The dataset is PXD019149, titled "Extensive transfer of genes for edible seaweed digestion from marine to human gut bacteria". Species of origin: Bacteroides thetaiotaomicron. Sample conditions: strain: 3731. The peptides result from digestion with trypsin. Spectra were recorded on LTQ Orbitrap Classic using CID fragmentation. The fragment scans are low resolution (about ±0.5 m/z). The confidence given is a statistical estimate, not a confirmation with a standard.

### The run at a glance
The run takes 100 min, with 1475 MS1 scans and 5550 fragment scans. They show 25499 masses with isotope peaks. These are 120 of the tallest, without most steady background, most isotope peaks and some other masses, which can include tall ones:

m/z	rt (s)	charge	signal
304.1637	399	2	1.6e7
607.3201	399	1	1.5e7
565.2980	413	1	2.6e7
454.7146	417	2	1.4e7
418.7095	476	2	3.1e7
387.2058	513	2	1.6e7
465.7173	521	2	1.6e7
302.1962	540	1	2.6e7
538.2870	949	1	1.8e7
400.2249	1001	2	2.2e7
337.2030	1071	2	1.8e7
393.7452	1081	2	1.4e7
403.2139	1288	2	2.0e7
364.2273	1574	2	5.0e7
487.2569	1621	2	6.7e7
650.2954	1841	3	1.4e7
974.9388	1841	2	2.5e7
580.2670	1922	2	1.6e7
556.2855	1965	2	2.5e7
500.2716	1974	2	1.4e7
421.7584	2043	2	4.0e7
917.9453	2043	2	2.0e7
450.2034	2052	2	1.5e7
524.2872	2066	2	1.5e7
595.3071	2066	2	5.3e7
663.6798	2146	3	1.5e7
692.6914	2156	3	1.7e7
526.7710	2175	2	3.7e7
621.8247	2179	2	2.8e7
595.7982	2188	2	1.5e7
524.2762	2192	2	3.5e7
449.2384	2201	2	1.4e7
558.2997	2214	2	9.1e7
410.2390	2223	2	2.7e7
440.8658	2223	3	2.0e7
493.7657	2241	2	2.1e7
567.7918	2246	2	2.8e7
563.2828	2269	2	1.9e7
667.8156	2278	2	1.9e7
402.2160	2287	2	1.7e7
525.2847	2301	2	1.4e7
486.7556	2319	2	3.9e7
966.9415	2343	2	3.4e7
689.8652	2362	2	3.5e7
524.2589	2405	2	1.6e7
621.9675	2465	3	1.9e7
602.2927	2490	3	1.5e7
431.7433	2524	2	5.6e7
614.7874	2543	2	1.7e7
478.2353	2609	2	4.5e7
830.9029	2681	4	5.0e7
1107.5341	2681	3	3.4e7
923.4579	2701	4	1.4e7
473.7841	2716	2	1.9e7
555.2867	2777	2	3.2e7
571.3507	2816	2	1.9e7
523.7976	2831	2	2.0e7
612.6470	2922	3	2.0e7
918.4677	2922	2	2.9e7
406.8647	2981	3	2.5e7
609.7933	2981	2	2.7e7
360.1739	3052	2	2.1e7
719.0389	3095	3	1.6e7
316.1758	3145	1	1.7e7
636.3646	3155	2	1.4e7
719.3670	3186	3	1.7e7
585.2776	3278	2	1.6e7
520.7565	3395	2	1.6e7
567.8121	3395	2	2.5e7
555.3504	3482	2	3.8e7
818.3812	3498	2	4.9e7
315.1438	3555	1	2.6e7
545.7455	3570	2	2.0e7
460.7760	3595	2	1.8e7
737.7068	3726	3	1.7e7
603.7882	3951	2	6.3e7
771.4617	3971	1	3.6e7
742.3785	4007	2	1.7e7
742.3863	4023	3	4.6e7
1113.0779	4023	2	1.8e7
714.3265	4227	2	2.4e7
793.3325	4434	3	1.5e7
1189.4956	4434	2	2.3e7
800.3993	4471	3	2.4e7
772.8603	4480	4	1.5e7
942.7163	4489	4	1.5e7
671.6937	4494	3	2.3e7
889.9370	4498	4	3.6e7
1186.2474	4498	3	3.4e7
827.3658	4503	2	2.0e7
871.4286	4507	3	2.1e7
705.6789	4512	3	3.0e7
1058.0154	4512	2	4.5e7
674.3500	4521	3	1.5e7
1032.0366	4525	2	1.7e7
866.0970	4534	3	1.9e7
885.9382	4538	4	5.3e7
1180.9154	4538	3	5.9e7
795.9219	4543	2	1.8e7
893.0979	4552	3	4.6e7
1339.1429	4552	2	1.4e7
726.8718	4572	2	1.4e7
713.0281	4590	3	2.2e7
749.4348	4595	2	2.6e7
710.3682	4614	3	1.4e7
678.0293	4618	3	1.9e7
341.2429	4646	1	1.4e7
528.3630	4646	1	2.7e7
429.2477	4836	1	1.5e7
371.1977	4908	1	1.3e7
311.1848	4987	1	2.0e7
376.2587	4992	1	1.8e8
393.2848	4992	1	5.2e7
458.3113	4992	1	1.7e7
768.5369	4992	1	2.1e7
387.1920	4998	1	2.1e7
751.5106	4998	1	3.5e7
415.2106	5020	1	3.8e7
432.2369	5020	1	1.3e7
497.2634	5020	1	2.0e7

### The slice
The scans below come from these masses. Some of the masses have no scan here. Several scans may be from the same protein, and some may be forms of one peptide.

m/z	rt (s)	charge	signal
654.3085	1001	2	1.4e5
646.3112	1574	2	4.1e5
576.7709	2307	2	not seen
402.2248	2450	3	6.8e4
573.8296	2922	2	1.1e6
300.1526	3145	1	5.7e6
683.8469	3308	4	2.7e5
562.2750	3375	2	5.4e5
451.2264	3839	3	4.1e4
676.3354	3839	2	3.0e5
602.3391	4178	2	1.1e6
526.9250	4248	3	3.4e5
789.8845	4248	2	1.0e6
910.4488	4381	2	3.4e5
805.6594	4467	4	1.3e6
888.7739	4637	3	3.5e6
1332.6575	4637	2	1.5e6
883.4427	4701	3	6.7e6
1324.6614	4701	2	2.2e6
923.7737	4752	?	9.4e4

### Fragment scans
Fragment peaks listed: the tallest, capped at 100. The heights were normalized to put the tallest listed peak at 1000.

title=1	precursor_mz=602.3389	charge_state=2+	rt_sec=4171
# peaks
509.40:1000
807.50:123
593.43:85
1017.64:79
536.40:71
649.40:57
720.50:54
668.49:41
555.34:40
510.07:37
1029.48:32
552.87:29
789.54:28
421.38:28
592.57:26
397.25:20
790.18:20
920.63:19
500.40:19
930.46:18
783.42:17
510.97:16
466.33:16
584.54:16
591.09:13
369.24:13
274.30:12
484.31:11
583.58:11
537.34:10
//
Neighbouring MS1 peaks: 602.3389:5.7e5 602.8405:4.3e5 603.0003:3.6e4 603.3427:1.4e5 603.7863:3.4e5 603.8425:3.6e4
Matched peaks:
  421.38 y3 +FVR
  536.40 y4 +D
  649.40 y5 +L
  720.50 y6 +A
  807.50 y7 +S
  1017.64 y9 +PI
  509.40 y9 2+
  552.87 y10 2+ +S
  397.25 b4
  484.31 b5 +S
  555.34 b6 +A
  668.49 b7 +L
  1029.48 b10 +DFV
  789.54 y7-H2O
  466.33 b5-H2O
  593.43 precursor-H2O 2+
Rank 1: VSPISALDFVR
Assignment confidence: 99%
Source protein: Cytidylate kinase (cmk, Q8A626)

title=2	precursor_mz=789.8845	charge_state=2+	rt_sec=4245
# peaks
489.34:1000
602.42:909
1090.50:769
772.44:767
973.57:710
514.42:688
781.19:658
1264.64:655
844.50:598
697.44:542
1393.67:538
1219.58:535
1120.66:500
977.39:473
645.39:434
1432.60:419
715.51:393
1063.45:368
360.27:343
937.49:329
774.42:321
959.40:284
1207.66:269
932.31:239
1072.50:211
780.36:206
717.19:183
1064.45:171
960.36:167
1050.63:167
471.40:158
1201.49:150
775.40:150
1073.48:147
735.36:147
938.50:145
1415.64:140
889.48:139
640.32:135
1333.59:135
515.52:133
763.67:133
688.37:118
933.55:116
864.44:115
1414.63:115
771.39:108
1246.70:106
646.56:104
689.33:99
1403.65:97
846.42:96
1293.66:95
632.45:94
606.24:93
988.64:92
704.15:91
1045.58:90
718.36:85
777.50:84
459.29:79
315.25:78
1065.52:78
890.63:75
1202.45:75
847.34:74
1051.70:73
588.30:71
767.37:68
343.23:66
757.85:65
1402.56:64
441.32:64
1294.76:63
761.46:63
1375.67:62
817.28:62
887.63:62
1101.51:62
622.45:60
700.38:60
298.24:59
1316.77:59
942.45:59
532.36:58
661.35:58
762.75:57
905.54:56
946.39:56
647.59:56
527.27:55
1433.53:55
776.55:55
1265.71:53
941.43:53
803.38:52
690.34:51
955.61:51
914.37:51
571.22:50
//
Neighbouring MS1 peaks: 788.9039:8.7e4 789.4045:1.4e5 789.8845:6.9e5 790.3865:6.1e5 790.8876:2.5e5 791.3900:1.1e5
Matched peaks:
  360.27 y3 +NVK
  489.34 y4 +E
  602.42 y5 +L
  715.51 y6 +I
  844.50 y7 +E
  973.57 y8 +E
  1120.66 y9 +F
  1207.66 y10 +S
  1264.64 y11 +G
  1393.67 y12 +E
  761.46 y13 2+ +Q
  315.25 b3 +GQE
  459.29 b5 +GS
  606.24 b6 +F
  735.36 b7 +E
  864.44 b8 +E
  977.39 b9 +I
  1090.50 b10 +L
  1219.58 b11 +E
  1333.59 b12 +N
  1432.60 b13 +V
  343.23 y3-NH3
  955.61 y8-H2O
  1246.70 y11-H2O
  1375.67 y12-H2O
  298.24 b3-NH3
  441.32 b5-H2O
  588.30 b6-H2O
  846.42 b8-H2O
  959.40 b9-H2O
  1072.50 b10-H2O
  1201.49 b11-H2O
  1414.63 b13-H2O
  1415.64 b13-NH3
  697.44 y12 2+ or y6-H2O
  781.19 precursor-H2O 2+
  960.36 b9-H2O iso1
  1202.45 b11-H2O iso1
  1265.71 y11 iso1
  1433.53 b13 iso1
Rank 1: GQEGSFEEILENVK
Assignment confidence: 99%
Source protein: Cytidylate kinase (cmk, Q8A626)

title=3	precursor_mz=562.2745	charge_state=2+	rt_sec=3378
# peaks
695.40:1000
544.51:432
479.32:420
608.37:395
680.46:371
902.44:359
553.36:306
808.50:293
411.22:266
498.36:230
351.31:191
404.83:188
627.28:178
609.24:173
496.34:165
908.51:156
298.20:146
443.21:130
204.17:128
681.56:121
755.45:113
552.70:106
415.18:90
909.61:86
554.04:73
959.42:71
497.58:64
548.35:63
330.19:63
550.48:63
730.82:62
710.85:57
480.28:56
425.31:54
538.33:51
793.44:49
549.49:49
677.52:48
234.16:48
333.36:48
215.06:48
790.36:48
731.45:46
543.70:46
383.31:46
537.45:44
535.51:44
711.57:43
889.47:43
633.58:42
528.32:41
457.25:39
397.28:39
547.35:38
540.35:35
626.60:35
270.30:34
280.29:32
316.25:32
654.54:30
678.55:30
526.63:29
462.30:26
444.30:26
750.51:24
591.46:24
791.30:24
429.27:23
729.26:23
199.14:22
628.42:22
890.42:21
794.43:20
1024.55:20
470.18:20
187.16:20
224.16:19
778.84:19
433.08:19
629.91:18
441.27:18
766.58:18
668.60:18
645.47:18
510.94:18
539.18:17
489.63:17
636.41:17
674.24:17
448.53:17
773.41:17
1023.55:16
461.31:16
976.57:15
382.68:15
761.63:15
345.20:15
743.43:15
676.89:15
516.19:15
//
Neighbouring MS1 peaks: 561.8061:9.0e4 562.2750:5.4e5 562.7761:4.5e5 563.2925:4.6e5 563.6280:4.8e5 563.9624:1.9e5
Matched peaks:
  204.17 y2 +GK
  351.31 y3 +F
  479.32 y4 +Q
  608.37 y5 +E
  695.40 y6 +S
  808.50 y7 +L
  404.83 y7 2+
  316.25 b2 +EW
  429.27 b3 +L
  773.41 b6 +SEQ
  462.30 y4-NH3
  298.20 b2-H2O
  411.22 b3-H2O
  627.28 b5-H2O
  755.45 b6-H2O
  902.44 b7-H2O
  959.42 b8-H2O
  553.36 precursor-H2O 2+
  480.28 y4 iso1
  609.24 y5 iso1
  628.42 b5-H2O iso1
Rank 1: EWLSEQFGK
Assignment confidence: 99%
Source protein: Cytidylate kinase (cmk, Q8A626)

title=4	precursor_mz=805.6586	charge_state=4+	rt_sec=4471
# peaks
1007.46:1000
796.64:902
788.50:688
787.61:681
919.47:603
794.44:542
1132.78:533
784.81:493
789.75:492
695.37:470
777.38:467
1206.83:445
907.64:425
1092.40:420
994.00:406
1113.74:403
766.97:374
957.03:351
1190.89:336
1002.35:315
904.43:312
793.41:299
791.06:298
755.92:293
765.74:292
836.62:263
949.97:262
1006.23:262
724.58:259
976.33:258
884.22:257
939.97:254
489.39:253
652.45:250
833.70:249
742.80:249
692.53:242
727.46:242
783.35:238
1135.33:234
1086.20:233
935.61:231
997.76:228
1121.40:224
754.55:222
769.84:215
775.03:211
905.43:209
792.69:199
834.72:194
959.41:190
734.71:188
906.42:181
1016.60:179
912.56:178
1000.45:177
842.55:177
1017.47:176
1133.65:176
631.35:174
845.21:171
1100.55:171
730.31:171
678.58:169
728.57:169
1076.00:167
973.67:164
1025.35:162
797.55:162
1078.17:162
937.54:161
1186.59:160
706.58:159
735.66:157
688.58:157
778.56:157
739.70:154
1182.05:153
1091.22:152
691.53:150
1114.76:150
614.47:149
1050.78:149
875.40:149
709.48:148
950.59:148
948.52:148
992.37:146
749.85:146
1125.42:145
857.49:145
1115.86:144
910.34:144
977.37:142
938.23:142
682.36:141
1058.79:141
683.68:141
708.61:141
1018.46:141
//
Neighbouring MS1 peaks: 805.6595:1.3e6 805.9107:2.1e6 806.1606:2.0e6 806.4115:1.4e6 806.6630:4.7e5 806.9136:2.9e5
Matched peaks:
  695.37 y6
  875.40 y14 2+
  1076.00 y18 2+
  1190.89 y20 2+ +DN
  794.44 y20 3+
  727.46 b7
  692.53 b13 2+
  792.69 b15 2+ +SI
  1113.74 b20 2+
  1206.83 b21 2+ +W
  937.54 b9-H2O
Rank 1: KADDALLLDNSNLSIEQQKEWLSEQFGK
Assignment confidence: 90%
Source protein: Cytidylate kinase (cmk, Q8A626)

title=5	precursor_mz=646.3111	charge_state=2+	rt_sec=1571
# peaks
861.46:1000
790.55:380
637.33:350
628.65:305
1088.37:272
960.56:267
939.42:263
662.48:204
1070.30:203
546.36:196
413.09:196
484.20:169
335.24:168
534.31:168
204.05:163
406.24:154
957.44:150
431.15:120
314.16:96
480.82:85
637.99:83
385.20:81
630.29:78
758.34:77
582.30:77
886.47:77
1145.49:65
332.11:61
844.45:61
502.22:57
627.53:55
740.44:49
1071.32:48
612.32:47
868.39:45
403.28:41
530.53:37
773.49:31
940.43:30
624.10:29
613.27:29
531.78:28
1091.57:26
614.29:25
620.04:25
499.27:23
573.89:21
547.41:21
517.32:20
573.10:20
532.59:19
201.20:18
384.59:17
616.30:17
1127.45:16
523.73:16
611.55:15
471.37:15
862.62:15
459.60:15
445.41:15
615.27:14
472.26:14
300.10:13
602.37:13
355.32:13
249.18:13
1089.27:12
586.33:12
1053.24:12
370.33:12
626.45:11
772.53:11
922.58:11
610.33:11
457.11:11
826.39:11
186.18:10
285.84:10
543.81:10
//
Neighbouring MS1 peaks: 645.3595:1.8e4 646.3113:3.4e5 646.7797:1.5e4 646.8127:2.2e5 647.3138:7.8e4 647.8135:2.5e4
Matched peaks:
  204.05 y2 +GK
  335.24 y3 +M
  406.24 y4 +A
  534.31 y5 +Q
  662.48 y6 +Q
  790.55 y7 +Q
  861.46 y8 +A
  960.56 y9 +V
  480.82 y9 2+
  1091.57 y10 +M
  546.36 y10 2+
  332.11 b3 +EAM
  431.15 b4 +V
  502.22 b5 +A
  630.29 b6 +Q
  758.34 b7 +Q
  886.47 b8 +Q
  957.44 b9 +A
  1088.37 b10 +M
  517.32 y5-NH3
  773.49 y7-NH3
  844.45 y8-NH3
  314.16 b3-H2O
  413.09 b4-H2O
  484.20 b5-H2O
  612.32 b6-H2O
  740.44 b7-H2O
  868.39 b8-H2O
  939.42 b9-H2O
  403.28 a4
  637.33 precursor-H2O 2+
  862.62 y8 iso1
  1089.27 b10 iso1
Rank 1: EAMVAQQQAMGK
Assignment confidence: 99%
Source protein: Cytidylate kinase (cmk, Q8A626)

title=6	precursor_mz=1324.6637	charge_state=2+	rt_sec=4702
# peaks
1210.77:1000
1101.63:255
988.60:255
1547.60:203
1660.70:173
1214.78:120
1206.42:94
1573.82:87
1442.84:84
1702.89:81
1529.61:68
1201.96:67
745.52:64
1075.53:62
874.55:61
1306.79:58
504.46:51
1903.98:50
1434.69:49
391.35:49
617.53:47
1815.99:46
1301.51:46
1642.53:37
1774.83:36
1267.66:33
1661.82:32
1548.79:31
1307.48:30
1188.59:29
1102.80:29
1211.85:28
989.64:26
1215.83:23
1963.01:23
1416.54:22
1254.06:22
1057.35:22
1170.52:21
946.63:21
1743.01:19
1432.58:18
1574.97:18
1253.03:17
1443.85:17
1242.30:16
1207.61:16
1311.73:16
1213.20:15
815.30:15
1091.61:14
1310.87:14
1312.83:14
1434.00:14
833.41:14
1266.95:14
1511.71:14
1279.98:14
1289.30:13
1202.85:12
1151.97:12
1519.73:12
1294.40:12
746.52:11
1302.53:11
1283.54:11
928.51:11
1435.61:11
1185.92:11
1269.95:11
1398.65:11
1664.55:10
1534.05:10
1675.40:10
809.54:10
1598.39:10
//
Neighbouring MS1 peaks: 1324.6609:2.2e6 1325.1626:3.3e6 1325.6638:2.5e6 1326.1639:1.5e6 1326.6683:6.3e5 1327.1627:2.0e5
Matched peaks:
  391.35 y3 +SER
  504.46 y4 +I
  617.53 y5 +L
  745.52 y6 +Q
  874.55 y7 +E
  988.60 y8 +N
  1101.63 y9 +L
  1214.78 y10 +I
  1442.84 y12 +LD
  1573.82 y13 +M
  1702.89 y14 +E
  1815.99 y15 +L
  1963.01 y16 +F
  1210.77 y21 2+
  946.63 b9
  1075.53 b10 +E
  1206.42 b11 +M
  1434.69 b13 +LD
  1547.60 b14 +I
  1660.70 b15 +L
  1774.83 b16 +N
  1903.98 b17 +E
  1057.35 b10-H2O
  1188.59 b11-H2O
  1301.51 b12-H2O
  1416.54 b13-H2O
  1529.61 b14-H2O
  746.52 y6 iso1
  989.64 y8 iso1
  1102.80 y9 iso1
  1207.61 b11 iso1
  1215.83 y10 iso1
  1302.53 b12-H2O iso1
  1435.61 b13 iso1
  1443.85 y12 iso1
  1548.79 b14 iso1
  1574.97 y13 iso1
  1661.82 b15 iso1
Rank 1: DIPGDTSFLEMLDILNEQLISER
Assignment confidence: 99%
Source protein: Succinate dehydrogenase (frdB, A0A0P0EKR9)

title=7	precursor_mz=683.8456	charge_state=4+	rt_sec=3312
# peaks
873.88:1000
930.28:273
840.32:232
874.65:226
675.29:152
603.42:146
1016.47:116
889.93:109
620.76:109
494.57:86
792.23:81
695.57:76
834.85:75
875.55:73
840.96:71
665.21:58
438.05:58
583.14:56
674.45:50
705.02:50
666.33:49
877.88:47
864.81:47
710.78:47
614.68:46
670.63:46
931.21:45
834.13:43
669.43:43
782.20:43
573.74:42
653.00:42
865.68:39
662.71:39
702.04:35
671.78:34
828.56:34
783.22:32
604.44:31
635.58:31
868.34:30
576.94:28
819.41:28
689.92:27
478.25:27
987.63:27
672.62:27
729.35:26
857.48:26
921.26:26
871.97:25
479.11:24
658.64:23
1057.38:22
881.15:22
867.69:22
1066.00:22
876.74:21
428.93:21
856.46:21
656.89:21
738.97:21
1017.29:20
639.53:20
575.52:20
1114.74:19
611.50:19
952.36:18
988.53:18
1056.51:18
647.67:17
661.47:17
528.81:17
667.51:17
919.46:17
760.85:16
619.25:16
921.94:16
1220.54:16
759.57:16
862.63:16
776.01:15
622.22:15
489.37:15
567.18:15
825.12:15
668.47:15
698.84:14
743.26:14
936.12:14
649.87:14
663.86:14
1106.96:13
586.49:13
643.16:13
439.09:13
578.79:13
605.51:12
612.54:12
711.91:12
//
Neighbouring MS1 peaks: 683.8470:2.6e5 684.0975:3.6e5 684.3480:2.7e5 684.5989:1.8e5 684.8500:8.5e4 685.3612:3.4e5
Matched peaks:
  603.42 y5
  889.93 y16 2+
  840.32 y22 3+
  729.35 b6
  792.23 b14 2+
  930.28 b16 2+ +YL
  620.76 b16 3+
  1016.47 b18 2+ +N(deam)G
  856.46 y8-H2O
  494.57 y9 2+ or b13 3+
  873.88 b15 2+ or y23 3+
  604.44 y5 iso1
Rank 1: ITFRPNPETGRPDTYLN(deam)GVNVENK
Assignment confidence: 90%
Source protein: Cytidylate kinase (cmk, Q8A626)

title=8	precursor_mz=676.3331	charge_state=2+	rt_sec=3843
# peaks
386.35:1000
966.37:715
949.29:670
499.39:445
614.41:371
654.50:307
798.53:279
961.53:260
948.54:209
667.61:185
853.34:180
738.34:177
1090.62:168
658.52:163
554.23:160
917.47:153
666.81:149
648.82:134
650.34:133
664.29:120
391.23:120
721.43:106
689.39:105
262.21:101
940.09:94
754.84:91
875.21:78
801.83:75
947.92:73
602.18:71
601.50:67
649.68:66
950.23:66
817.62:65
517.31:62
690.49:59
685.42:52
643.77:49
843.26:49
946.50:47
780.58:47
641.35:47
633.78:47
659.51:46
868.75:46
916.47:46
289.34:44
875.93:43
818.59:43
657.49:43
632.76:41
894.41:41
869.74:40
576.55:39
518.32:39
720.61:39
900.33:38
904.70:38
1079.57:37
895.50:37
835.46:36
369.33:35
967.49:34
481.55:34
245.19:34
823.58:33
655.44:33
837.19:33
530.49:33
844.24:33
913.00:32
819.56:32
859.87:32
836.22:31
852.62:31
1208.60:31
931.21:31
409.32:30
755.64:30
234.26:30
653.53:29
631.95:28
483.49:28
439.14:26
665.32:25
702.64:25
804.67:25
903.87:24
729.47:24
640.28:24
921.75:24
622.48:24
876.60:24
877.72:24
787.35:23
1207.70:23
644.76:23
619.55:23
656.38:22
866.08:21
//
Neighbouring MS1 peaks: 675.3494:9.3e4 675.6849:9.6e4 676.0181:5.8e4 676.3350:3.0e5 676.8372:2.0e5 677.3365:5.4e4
Matched peaks:
  289.34 y3 +GGR
  386.35 y4 +P
  499.39 y5 +L
  614.41 y6 +D
  685.42 y7 +A
  798.53 y8 +L
  961.53 y9 +Y
  1090.62 y10 +E
  262.21 b2 +NF
  391.23 b3 +E
  554.23 b4 +Y
  738.34 b6 +LA
  853.34 b7 +D
  966.37 b8 +L
  780.58 y8-H2O
  245.19 b2-NH3
  650.34 b5-NH3
  721.43 b6-NH3
  835.46 b7-H2O
  948.54 b8-H2O
  234.26 a2
  667.61 precursor-H2O 2+
  967.49 b8 iso1
Rank 1: NFEYLADLPGGR
Assignment confidence: 99%
Source protein: Uncharacterized protein (KQP59_17215, A0AA46YX50)

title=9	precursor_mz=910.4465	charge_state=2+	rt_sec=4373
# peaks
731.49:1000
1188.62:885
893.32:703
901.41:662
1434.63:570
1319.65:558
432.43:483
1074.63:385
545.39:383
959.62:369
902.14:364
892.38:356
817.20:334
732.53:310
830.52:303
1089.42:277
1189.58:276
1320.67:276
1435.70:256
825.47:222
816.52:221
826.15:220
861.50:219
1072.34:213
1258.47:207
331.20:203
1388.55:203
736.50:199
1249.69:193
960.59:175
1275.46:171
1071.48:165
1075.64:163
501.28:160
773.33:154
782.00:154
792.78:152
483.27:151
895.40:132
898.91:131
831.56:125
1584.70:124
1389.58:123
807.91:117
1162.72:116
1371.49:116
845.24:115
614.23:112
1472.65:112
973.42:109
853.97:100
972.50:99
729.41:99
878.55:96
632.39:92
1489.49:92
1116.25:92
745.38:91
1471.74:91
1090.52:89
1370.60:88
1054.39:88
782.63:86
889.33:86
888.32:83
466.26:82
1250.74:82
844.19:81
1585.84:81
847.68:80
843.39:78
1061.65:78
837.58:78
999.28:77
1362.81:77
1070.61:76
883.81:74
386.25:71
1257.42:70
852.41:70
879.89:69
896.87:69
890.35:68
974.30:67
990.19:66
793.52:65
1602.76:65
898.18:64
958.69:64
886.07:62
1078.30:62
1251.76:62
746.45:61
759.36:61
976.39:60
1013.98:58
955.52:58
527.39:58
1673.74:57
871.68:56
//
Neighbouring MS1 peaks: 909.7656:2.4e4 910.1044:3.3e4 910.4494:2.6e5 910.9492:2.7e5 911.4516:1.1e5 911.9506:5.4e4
Matched peaks:
  331.20 y3 +LAK
  432.43 y4 +T
  545.39 y5 +L
  731.49 y6 +W
  830.52 y7 +V
  959.62 y8 +E
  1074.63 y9 +D
  1188.62 y10 +N
  1319.65 y11 +M
  1434.63 y12 +D
  782.00 y13 2+ +Q
  825.47 y14 2+ +S
  853.97 y15 2+ +G
  386.25 b4
  501.28 b5 +D
  632.39 b6 +M
  861.50 b8 +ND
  1089.42 b10 +EV
  1275.46 b11 +W
  1388.55 b12 +L
  1602.76 b14 +TL
  1673.74 b15 +A
  527.39 y5-H2O
  483.27 b5-H2O
  614.23 b6-H2O
  729.41 b7-NH3
  843.39 b8-H2O
  973.42 b9-NH3
  1071.48 b10-H2O
  1072.34 b10-NH3
  1257.42 b11-H2O
  1258.47 b11-NH3
  1370.60 b12-H2O
  1471.74 b13-H2O
  1472.65 b13-NH3
  1584.70 b14-H2O
  901.41 precursor-H2O 2+
  732.53 y6 iso1
  831.56 y7 iso1
  960.59 y8 iso1
  974.30 b9-NH3 iso1
  1075.64 y9 iso1
  1090.52 b10 iso1
  1189.58 y10 iso1
  1320.67 y11 iso1
  1389.58 b12 iso1
  1435.70 y12 iso1
  1585.84 b14-H2O iso1
Rank 1: IGSQDMNDEVWLTLAK
Assignment confidence: 99%
Source protein: L-asparaginase 2 (DW780_19540, A0A414HGV2)

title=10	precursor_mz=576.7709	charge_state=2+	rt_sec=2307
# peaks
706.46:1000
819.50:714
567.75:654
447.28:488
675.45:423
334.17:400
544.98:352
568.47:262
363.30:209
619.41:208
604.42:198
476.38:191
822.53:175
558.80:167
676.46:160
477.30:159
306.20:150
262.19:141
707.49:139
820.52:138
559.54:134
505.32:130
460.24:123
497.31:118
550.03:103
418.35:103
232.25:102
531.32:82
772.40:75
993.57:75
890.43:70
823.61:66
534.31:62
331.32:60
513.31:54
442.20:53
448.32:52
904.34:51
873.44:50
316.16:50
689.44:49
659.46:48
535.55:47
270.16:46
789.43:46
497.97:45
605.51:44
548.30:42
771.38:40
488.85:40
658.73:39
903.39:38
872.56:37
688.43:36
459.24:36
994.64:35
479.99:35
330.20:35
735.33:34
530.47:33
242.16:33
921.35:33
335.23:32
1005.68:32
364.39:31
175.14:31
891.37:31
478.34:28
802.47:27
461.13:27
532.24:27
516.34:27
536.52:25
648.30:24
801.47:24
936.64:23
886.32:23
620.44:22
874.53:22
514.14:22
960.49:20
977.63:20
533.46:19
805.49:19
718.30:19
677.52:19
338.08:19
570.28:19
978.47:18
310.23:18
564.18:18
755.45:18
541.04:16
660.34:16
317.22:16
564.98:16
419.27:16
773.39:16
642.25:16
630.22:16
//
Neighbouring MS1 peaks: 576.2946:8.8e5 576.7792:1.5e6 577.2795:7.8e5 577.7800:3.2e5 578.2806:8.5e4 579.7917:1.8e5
Matched peaks:
  175.14 y1 +R
  232.25 y2 +G
  331.32 y3 +V
  418.35 y4 +S
  505.32 y5 +S
  619.41 y6 +N
  706.46 y7 +S
  819.50 y8 +L
  334.17 b2 +M(ox)W
  447.28 b3 +L
  534.31 b4 +S
  648.30 b5 +N
  735.33 b6 +S
  822.53 b7 +S
  688.43 y7-H2O
  689.44 y7-NH3
  801.47 y8-H2O
  802.47 y8-NH3
  316.16 b2-H2O
  516.34 b4-H2O
  903.39 b8-H2O
  960.49 b9-H2O
  306.20 a2
  567.75 precursor-H2O 2+
  448.32 b3 iso1
  707.49 y7 iso1
  820.52 y8 iso1
  823.61 b7 iso1
Rank 1: M(ox)WLSNSSVGR
Assignment confidence: 90%
Source protein: Fumarate reductase (BatF92_43250, A0A0P0ENZ9)

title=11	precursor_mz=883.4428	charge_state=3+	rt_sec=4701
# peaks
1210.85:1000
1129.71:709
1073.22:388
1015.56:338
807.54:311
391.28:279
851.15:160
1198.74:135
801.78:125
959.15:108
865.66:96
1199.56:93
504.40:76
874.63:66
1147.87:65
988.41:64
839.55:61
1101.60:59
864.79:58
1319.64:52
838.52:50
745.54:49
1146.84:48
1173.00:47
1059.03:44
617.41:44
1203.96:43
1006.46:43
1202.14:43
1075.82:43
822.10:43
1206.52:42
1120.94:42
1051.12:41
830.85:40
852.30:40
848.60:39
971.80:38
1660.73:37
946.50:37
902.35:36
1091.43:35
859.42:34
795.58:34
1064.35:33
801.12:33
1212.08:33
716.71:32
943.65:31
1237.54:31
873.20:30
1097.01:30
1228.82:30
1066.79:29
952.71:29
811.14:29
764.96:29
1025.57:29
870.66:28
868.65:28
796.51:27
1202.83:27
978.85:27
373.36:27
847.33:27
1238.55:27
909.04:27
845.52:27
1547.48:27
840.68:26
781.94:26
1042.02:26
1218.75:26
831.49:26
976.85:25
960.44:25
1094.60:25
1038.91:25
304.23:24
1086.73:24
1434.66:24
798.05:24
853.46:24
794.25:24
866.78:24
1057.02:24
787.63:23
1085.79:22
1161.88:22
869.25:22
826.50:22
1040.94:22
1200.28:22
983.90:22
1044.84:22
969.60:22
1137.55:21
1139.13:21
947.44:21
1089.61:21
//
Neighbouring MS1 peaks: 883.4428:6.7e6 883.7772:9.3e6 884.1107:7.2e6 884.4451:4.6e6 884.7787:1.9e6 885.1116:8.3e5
The same neutral mass as scan 6, in a different charge state and at about the same time. The peaks in common include that scan's b13, y3, y4, y5, y6, y7, y9 and y21 2+.
Matched peaks:
  304.23 y2 +ER
  391.28 y3 +S
  504.40 y4 +I
  617.41 y5 +L
  745.54 y6 +Q
  874.63 y7 +E
  1101.60 y9 +LN
  787.63 y13 2+
  1025.57 y17 2+
  1210.85 y21 2+
  946.50 b9
  1206.52 b11 +EM
  1319.64 b12 +L
  1434.66 b13 +D
  1073.22 b19 2+
  1129.71 b20 2+ +I
  947.44 b9 iso1
Rank 1: DIPGDTSFLEMLDILNEQLISER
Assignment confidence: 99%
Source protein: Succinate dehydrogenase (frdB, A0A0P0EKR9)

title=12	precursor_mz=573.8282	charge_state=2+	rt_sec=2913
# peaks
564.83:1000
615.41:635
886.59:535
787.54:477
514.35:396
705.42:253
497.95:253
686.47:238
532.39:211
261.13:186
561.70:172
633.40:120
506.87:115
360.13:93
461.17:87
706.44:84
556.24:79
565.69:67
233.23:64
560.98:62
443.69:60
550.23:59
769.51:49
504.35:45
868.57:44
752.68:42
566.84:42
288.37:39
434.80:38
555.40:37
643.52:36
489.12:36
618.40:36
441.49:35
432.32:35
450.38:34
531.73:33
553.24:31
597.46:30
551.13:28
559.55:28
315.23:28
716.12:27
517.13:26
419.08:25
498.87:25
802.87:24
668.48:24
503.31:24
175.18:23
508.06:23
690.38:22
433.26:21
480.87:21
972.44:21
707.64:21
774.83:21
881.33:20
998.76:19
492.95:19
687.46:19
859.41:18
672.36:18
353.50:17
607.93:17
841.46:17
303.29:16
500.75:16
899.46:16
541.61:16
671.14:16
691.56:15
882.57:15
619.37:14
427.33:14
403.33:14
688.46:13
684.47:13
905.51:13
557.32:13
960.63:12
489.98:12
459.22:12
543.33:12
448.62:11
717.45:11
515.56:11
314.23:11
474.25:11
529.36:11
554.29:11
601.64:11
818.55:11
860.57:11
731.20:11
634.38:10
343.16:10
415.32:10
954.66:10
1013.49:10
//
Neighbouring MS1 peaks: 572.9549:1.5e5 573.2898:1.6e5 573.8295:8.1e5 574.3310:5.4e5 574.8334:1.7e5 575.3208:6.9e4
Matched peaks:
  175.18 y1 +R
  288.37 y2 +I
  514.35 y4 +PE
  615.41 y5 +T
  686.47 y6 +A
  787.54 y7 +T
  886.59 y8 +V
  261.13 b2 +IF
  360.13 b3 +V
  461.17 b4 +T
  532.39 b5 +A
  633.40 b6 +T
  597.46 y5-H2O
  668.48 y6-H2O
  769.51 y7-H2O
  868.57 y8-H2O
  233.23 a2
  504.35 a5
  564.83 precursor-H2O 2+
  634.38 b6 iso1
  687.46 y6 iso1
Rank 1: IFVTATPEIR
Assignment confidence: 99%
Source protein: Cytidylate kinase (cmk, Q8A626)

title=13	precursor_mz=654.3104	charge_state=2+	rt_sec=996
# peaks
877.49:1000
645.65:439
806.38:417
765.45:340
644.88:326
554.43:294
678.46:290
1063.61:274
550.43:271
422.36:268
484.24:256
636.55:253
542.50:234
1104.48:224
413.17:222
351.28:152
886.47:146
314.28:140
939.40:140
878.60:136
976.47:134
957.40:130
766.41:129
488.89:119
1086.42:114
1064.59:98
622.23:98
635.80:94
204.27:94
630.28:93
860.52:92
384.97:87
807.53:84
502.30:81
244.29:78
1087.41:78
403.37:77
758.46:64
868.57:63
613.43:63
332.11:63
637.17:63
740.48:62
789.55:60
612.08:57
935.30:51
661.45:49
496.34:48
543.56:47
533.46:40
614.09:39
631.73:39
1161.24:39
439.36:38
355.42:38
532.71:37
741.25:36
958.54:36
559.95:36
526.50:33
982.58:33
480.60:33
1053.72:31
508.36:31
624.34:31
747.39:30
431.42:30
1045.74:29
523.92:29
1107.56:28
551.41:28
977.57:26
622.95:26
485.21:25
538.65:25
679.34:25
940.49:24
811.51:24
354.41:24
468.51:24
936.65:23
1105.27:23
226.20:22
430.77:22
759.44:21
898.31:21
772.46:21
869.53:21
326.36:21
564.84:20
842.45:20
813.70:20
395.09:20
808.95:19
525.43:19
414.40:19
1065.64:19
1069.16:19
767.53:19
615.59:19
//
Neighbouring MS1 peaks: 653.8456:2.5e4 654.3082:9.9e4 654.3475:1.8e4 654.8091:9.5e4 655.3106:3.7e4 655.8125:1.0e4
Compared with scan 5, the neutral mass is about 16.00 Da heavier. Shared peaks include that scan's b3, b5, b6, b7, b8, b9 and y2. Shifted by that mass: scan 5's b10 to 1104.48, y3 to 351.28, y4 to 422.36, y5 to 550.43, y6 to 678.46.
Matched peaks:
  204.27 y2 +GK
  351.28 y3 +M(ox)
  422.36 y4 +A
  550.43 y5 +Q
  678.46 y6 +Q
  806.38 y7 +Q
  877.49 y8 +A
  976.47 y9 +V
  488.89 y9 2+
  1107.56 y10 +M
  554.43 y10 2+
  332.11 b3 +EAM
  502.30 b5 +VA
  630.28 b6 +Q
  758.46 b7 +Q
  886.47 b8 +Q
  957.40 b9 +A
  1104.48 b10 +M(ox)
  661.45 y6-NH3
  860.52 y8-NH3
  314.28 b3-H2O
  413.17 b4-H2O
  484.24 b5-H2O
  613.43 b6-NH3
  740.48 b7-H2O
  868.57 b8-H2O
  939.40 b9-H2O
  1086.42 b10-H2O
  645.65 precursor-H2O 2+
  485.21 b5-H2O iso1
  551.41 y5 iso1
  679.34 y6 iso1
  759.44 b7 iso1
  807.53 y7 iso1
  878.60 y8 iso1
  977.57 y9 iso1
Rank 1: EAMVAQQQAM(ox)GK
Assignment confidence: 90%
Source protein: Cytidylate kinase (cmk, Q8A626)

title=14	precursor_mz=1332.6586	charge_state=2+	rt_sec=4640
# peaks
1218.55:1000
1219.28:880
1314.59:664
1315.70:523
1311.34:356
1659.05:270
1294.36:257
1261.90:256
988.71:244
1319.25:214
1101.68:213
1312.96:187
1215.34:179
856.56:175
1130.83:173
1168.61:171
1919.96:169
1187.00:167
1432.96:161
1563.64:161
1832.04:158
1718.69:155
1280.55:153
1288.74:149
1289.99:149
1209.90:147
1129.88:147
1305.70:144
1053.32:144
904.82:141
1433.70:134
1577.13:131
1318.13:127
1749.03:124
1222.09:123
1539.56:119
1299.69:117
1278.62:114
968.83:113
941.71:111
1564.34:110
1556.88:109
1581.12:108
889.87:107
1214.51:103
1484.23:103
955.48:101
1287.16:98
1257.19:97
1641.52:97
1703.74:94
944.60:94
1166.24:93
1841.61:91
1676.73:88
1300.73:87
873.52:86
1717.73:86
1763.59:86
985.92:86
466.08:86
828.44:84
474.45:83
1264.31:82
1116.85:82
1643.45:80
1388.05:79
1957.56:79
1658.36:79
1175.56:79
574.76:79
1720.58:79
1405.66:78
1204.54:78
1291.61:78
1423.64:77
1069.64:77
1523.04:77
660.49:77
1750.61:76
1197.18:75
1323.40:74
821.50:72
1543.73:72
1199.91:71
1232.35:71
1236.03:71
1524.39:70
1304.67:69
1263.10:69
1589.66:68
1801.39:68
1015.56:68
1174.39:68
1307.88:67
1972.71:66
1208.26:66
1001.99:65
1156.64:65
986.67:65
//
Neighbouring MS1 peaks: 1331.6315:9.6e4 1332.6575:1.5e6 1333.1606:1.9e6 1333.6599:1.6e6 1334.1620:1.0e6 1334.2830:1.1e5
Against scan 6, the neutral mass is about 15.99 Da heavier. The peaks in common include scan 6's y8, y9 and y10. Shifted by that mass: that scan's b14 to 1563.64, b15 to 1676.73, b17 to 1919.96, y14 to 1718.69, y15 to 1832.04.
Matched peaks:
  988.71 y8
  1101.68 y9 +L
  1214.51 y10 +I
  1718.69 y14
  1832.04 y15 +L
  1218.55 y21 2+
  1563.64 b14
  1676.73 b15 +L
  1919.96 b17 +NE
  856.56 y7-H2O
  1204.54 b11-H2O
Rank 1: DIPGDTSFLEM(ox)LDILNEQLISER
Assignment confidence: 90%
Source protein: Succinate dehydrogenase (frdB, A0A0P0EKR9)

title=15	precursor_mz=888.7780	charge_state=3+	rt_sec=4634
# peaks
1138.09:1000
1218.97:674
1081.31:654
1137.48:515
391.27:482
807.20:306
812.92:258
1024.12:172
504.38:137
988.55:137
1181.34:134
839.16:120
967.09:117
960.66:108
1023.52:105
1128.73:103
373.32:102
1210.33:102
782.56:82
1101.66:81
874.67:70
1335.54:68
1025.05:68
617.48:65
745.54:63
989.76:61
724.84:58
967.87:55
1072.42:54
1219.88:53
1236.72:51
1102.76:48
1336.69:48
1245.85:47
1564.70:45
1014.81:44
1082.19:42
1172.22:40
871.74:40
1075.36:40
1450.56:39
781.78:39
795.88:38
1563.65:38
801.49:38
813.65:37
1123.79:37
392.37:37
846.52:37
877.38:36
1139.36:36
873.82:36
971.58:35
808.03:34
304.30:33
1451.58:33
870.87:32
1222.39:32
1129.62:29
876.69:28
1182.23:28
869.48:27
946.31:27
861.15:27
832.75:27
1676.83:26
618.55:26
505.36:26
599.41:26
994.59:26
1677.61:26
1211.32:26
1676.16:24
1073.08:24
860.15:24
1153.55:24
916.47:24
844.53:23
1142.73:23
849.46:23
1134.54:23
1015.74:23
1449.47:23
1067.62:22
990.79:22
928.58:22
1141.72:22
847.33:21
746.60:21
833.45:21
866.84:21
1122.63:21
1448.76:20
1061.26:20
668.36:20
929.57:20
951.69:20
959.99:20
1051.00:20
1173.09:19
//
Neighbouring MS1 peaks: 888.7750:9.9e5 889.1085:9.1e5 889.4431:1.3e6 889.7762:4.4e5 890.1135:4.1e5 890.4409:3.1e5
The same neutral mass as scan 14, at another charge and at about the same time. The peaks in common include scan 14's b15, y8, y9 and y21 2+.
Matched peaks:
  304.30 y2 +ER
  391.27 y3 +S
  504.38 y4 +I
  617.48 y5 +L
  745.54 y6 +Q
  874.67 y7 +E
  988.55 y8 +N
  1101.66 y9 +L
  860.15 y14 2+
  1141.72 y19 2+
  1218.97 y21 2+ +PG
  833.45 b8
  782.56 b14 2+
  1676.83 b15 +L
  839.16 b15 2+
  960.66 b17 2+ +NE
  1081.31 b19 2+ +QL
  1137.48 b20 2+ +I
  1181.34 b21 2+ +S
  971.58 y8-NH3
  928.58 b9-H2O
  1128.73 b20-H2O 2+
  373.32 y6 2+ or y3-H2O
  392.37 y3 iso1
  505.36 y4 iso1
  618.55 y5 iso1
  746.60 y6 iso1
  1102.76 y9 iso1
Rank 1: DIPGDTSFLEM(ox)LDILNEQLISER
Assignment confidence: 90%
Source protein: Succinate dehydrogenase (frdB, A0A0P0EKR9)

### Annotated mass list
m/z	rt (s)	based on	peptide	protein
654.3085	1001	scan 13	EAMVAQQQAM(ox)GK	cmk
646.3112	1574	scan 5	EAMVAQQQAMGK	cmk
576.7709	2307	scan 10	M(ox)WLSNSSVGR	Fumarate reductase (A0A0P0ENZ9)
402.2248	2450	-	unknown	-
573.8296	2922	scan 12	IFVTATPEIR	cmk
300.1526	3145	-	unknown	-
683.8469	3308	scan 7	ITFRPNPETGRPDTYLN(deam)GVNVENK	cmk
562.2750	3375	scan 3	EWLSEQFGK	cmk
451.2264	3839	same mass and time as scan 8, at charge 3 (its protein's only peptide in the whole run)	NFEYLADLPGGR	Uncharacterized protein (A0AA46YX50) (rests on one peptide)
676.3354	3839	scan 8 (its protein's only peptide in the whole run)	NFEYLADLPGGR	Uncharacterized protein (A0AA46YX50) (rests on one peptide)
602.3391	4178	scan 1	VSPISALDFVR	cmk
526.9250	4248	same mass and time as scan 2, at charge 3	GQEGSFEEILENVK	cmk
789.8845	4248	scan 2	GQEGSFEEILENVK	cmk
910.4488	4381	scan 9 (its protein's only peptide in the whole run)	IGSQDMNDEVWLTLAK	L-asparaginase 2 (A0A414HGV2) (rests on one peptide)
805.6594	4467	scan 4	KADDALLLDNSNLSIEQQKEWLSEQFGK	cmk
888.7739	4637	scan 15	DIPGDTSFLEM(ox)LDILNEQLISER	frdB
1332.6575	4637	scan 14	DIPGDTSFLEM(ox)LDILNEQLISER	frdB
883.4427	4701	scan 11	DIPGDTSFLEMLDILNEQLISER	frdB
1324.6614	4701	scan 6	DIPGDTSFLEMLDILNEQLISER	frdB
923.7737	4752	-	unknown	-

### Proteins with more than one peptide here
- Scans 1, 2, 3, 4, 5, 7, 12 and 13: 7 peptides of Cytidylate kinase (cmk, Q8A626). These scans cover residues 70-93, 103-125, 148-157, 169-182 and 198-225 of its 229 residues.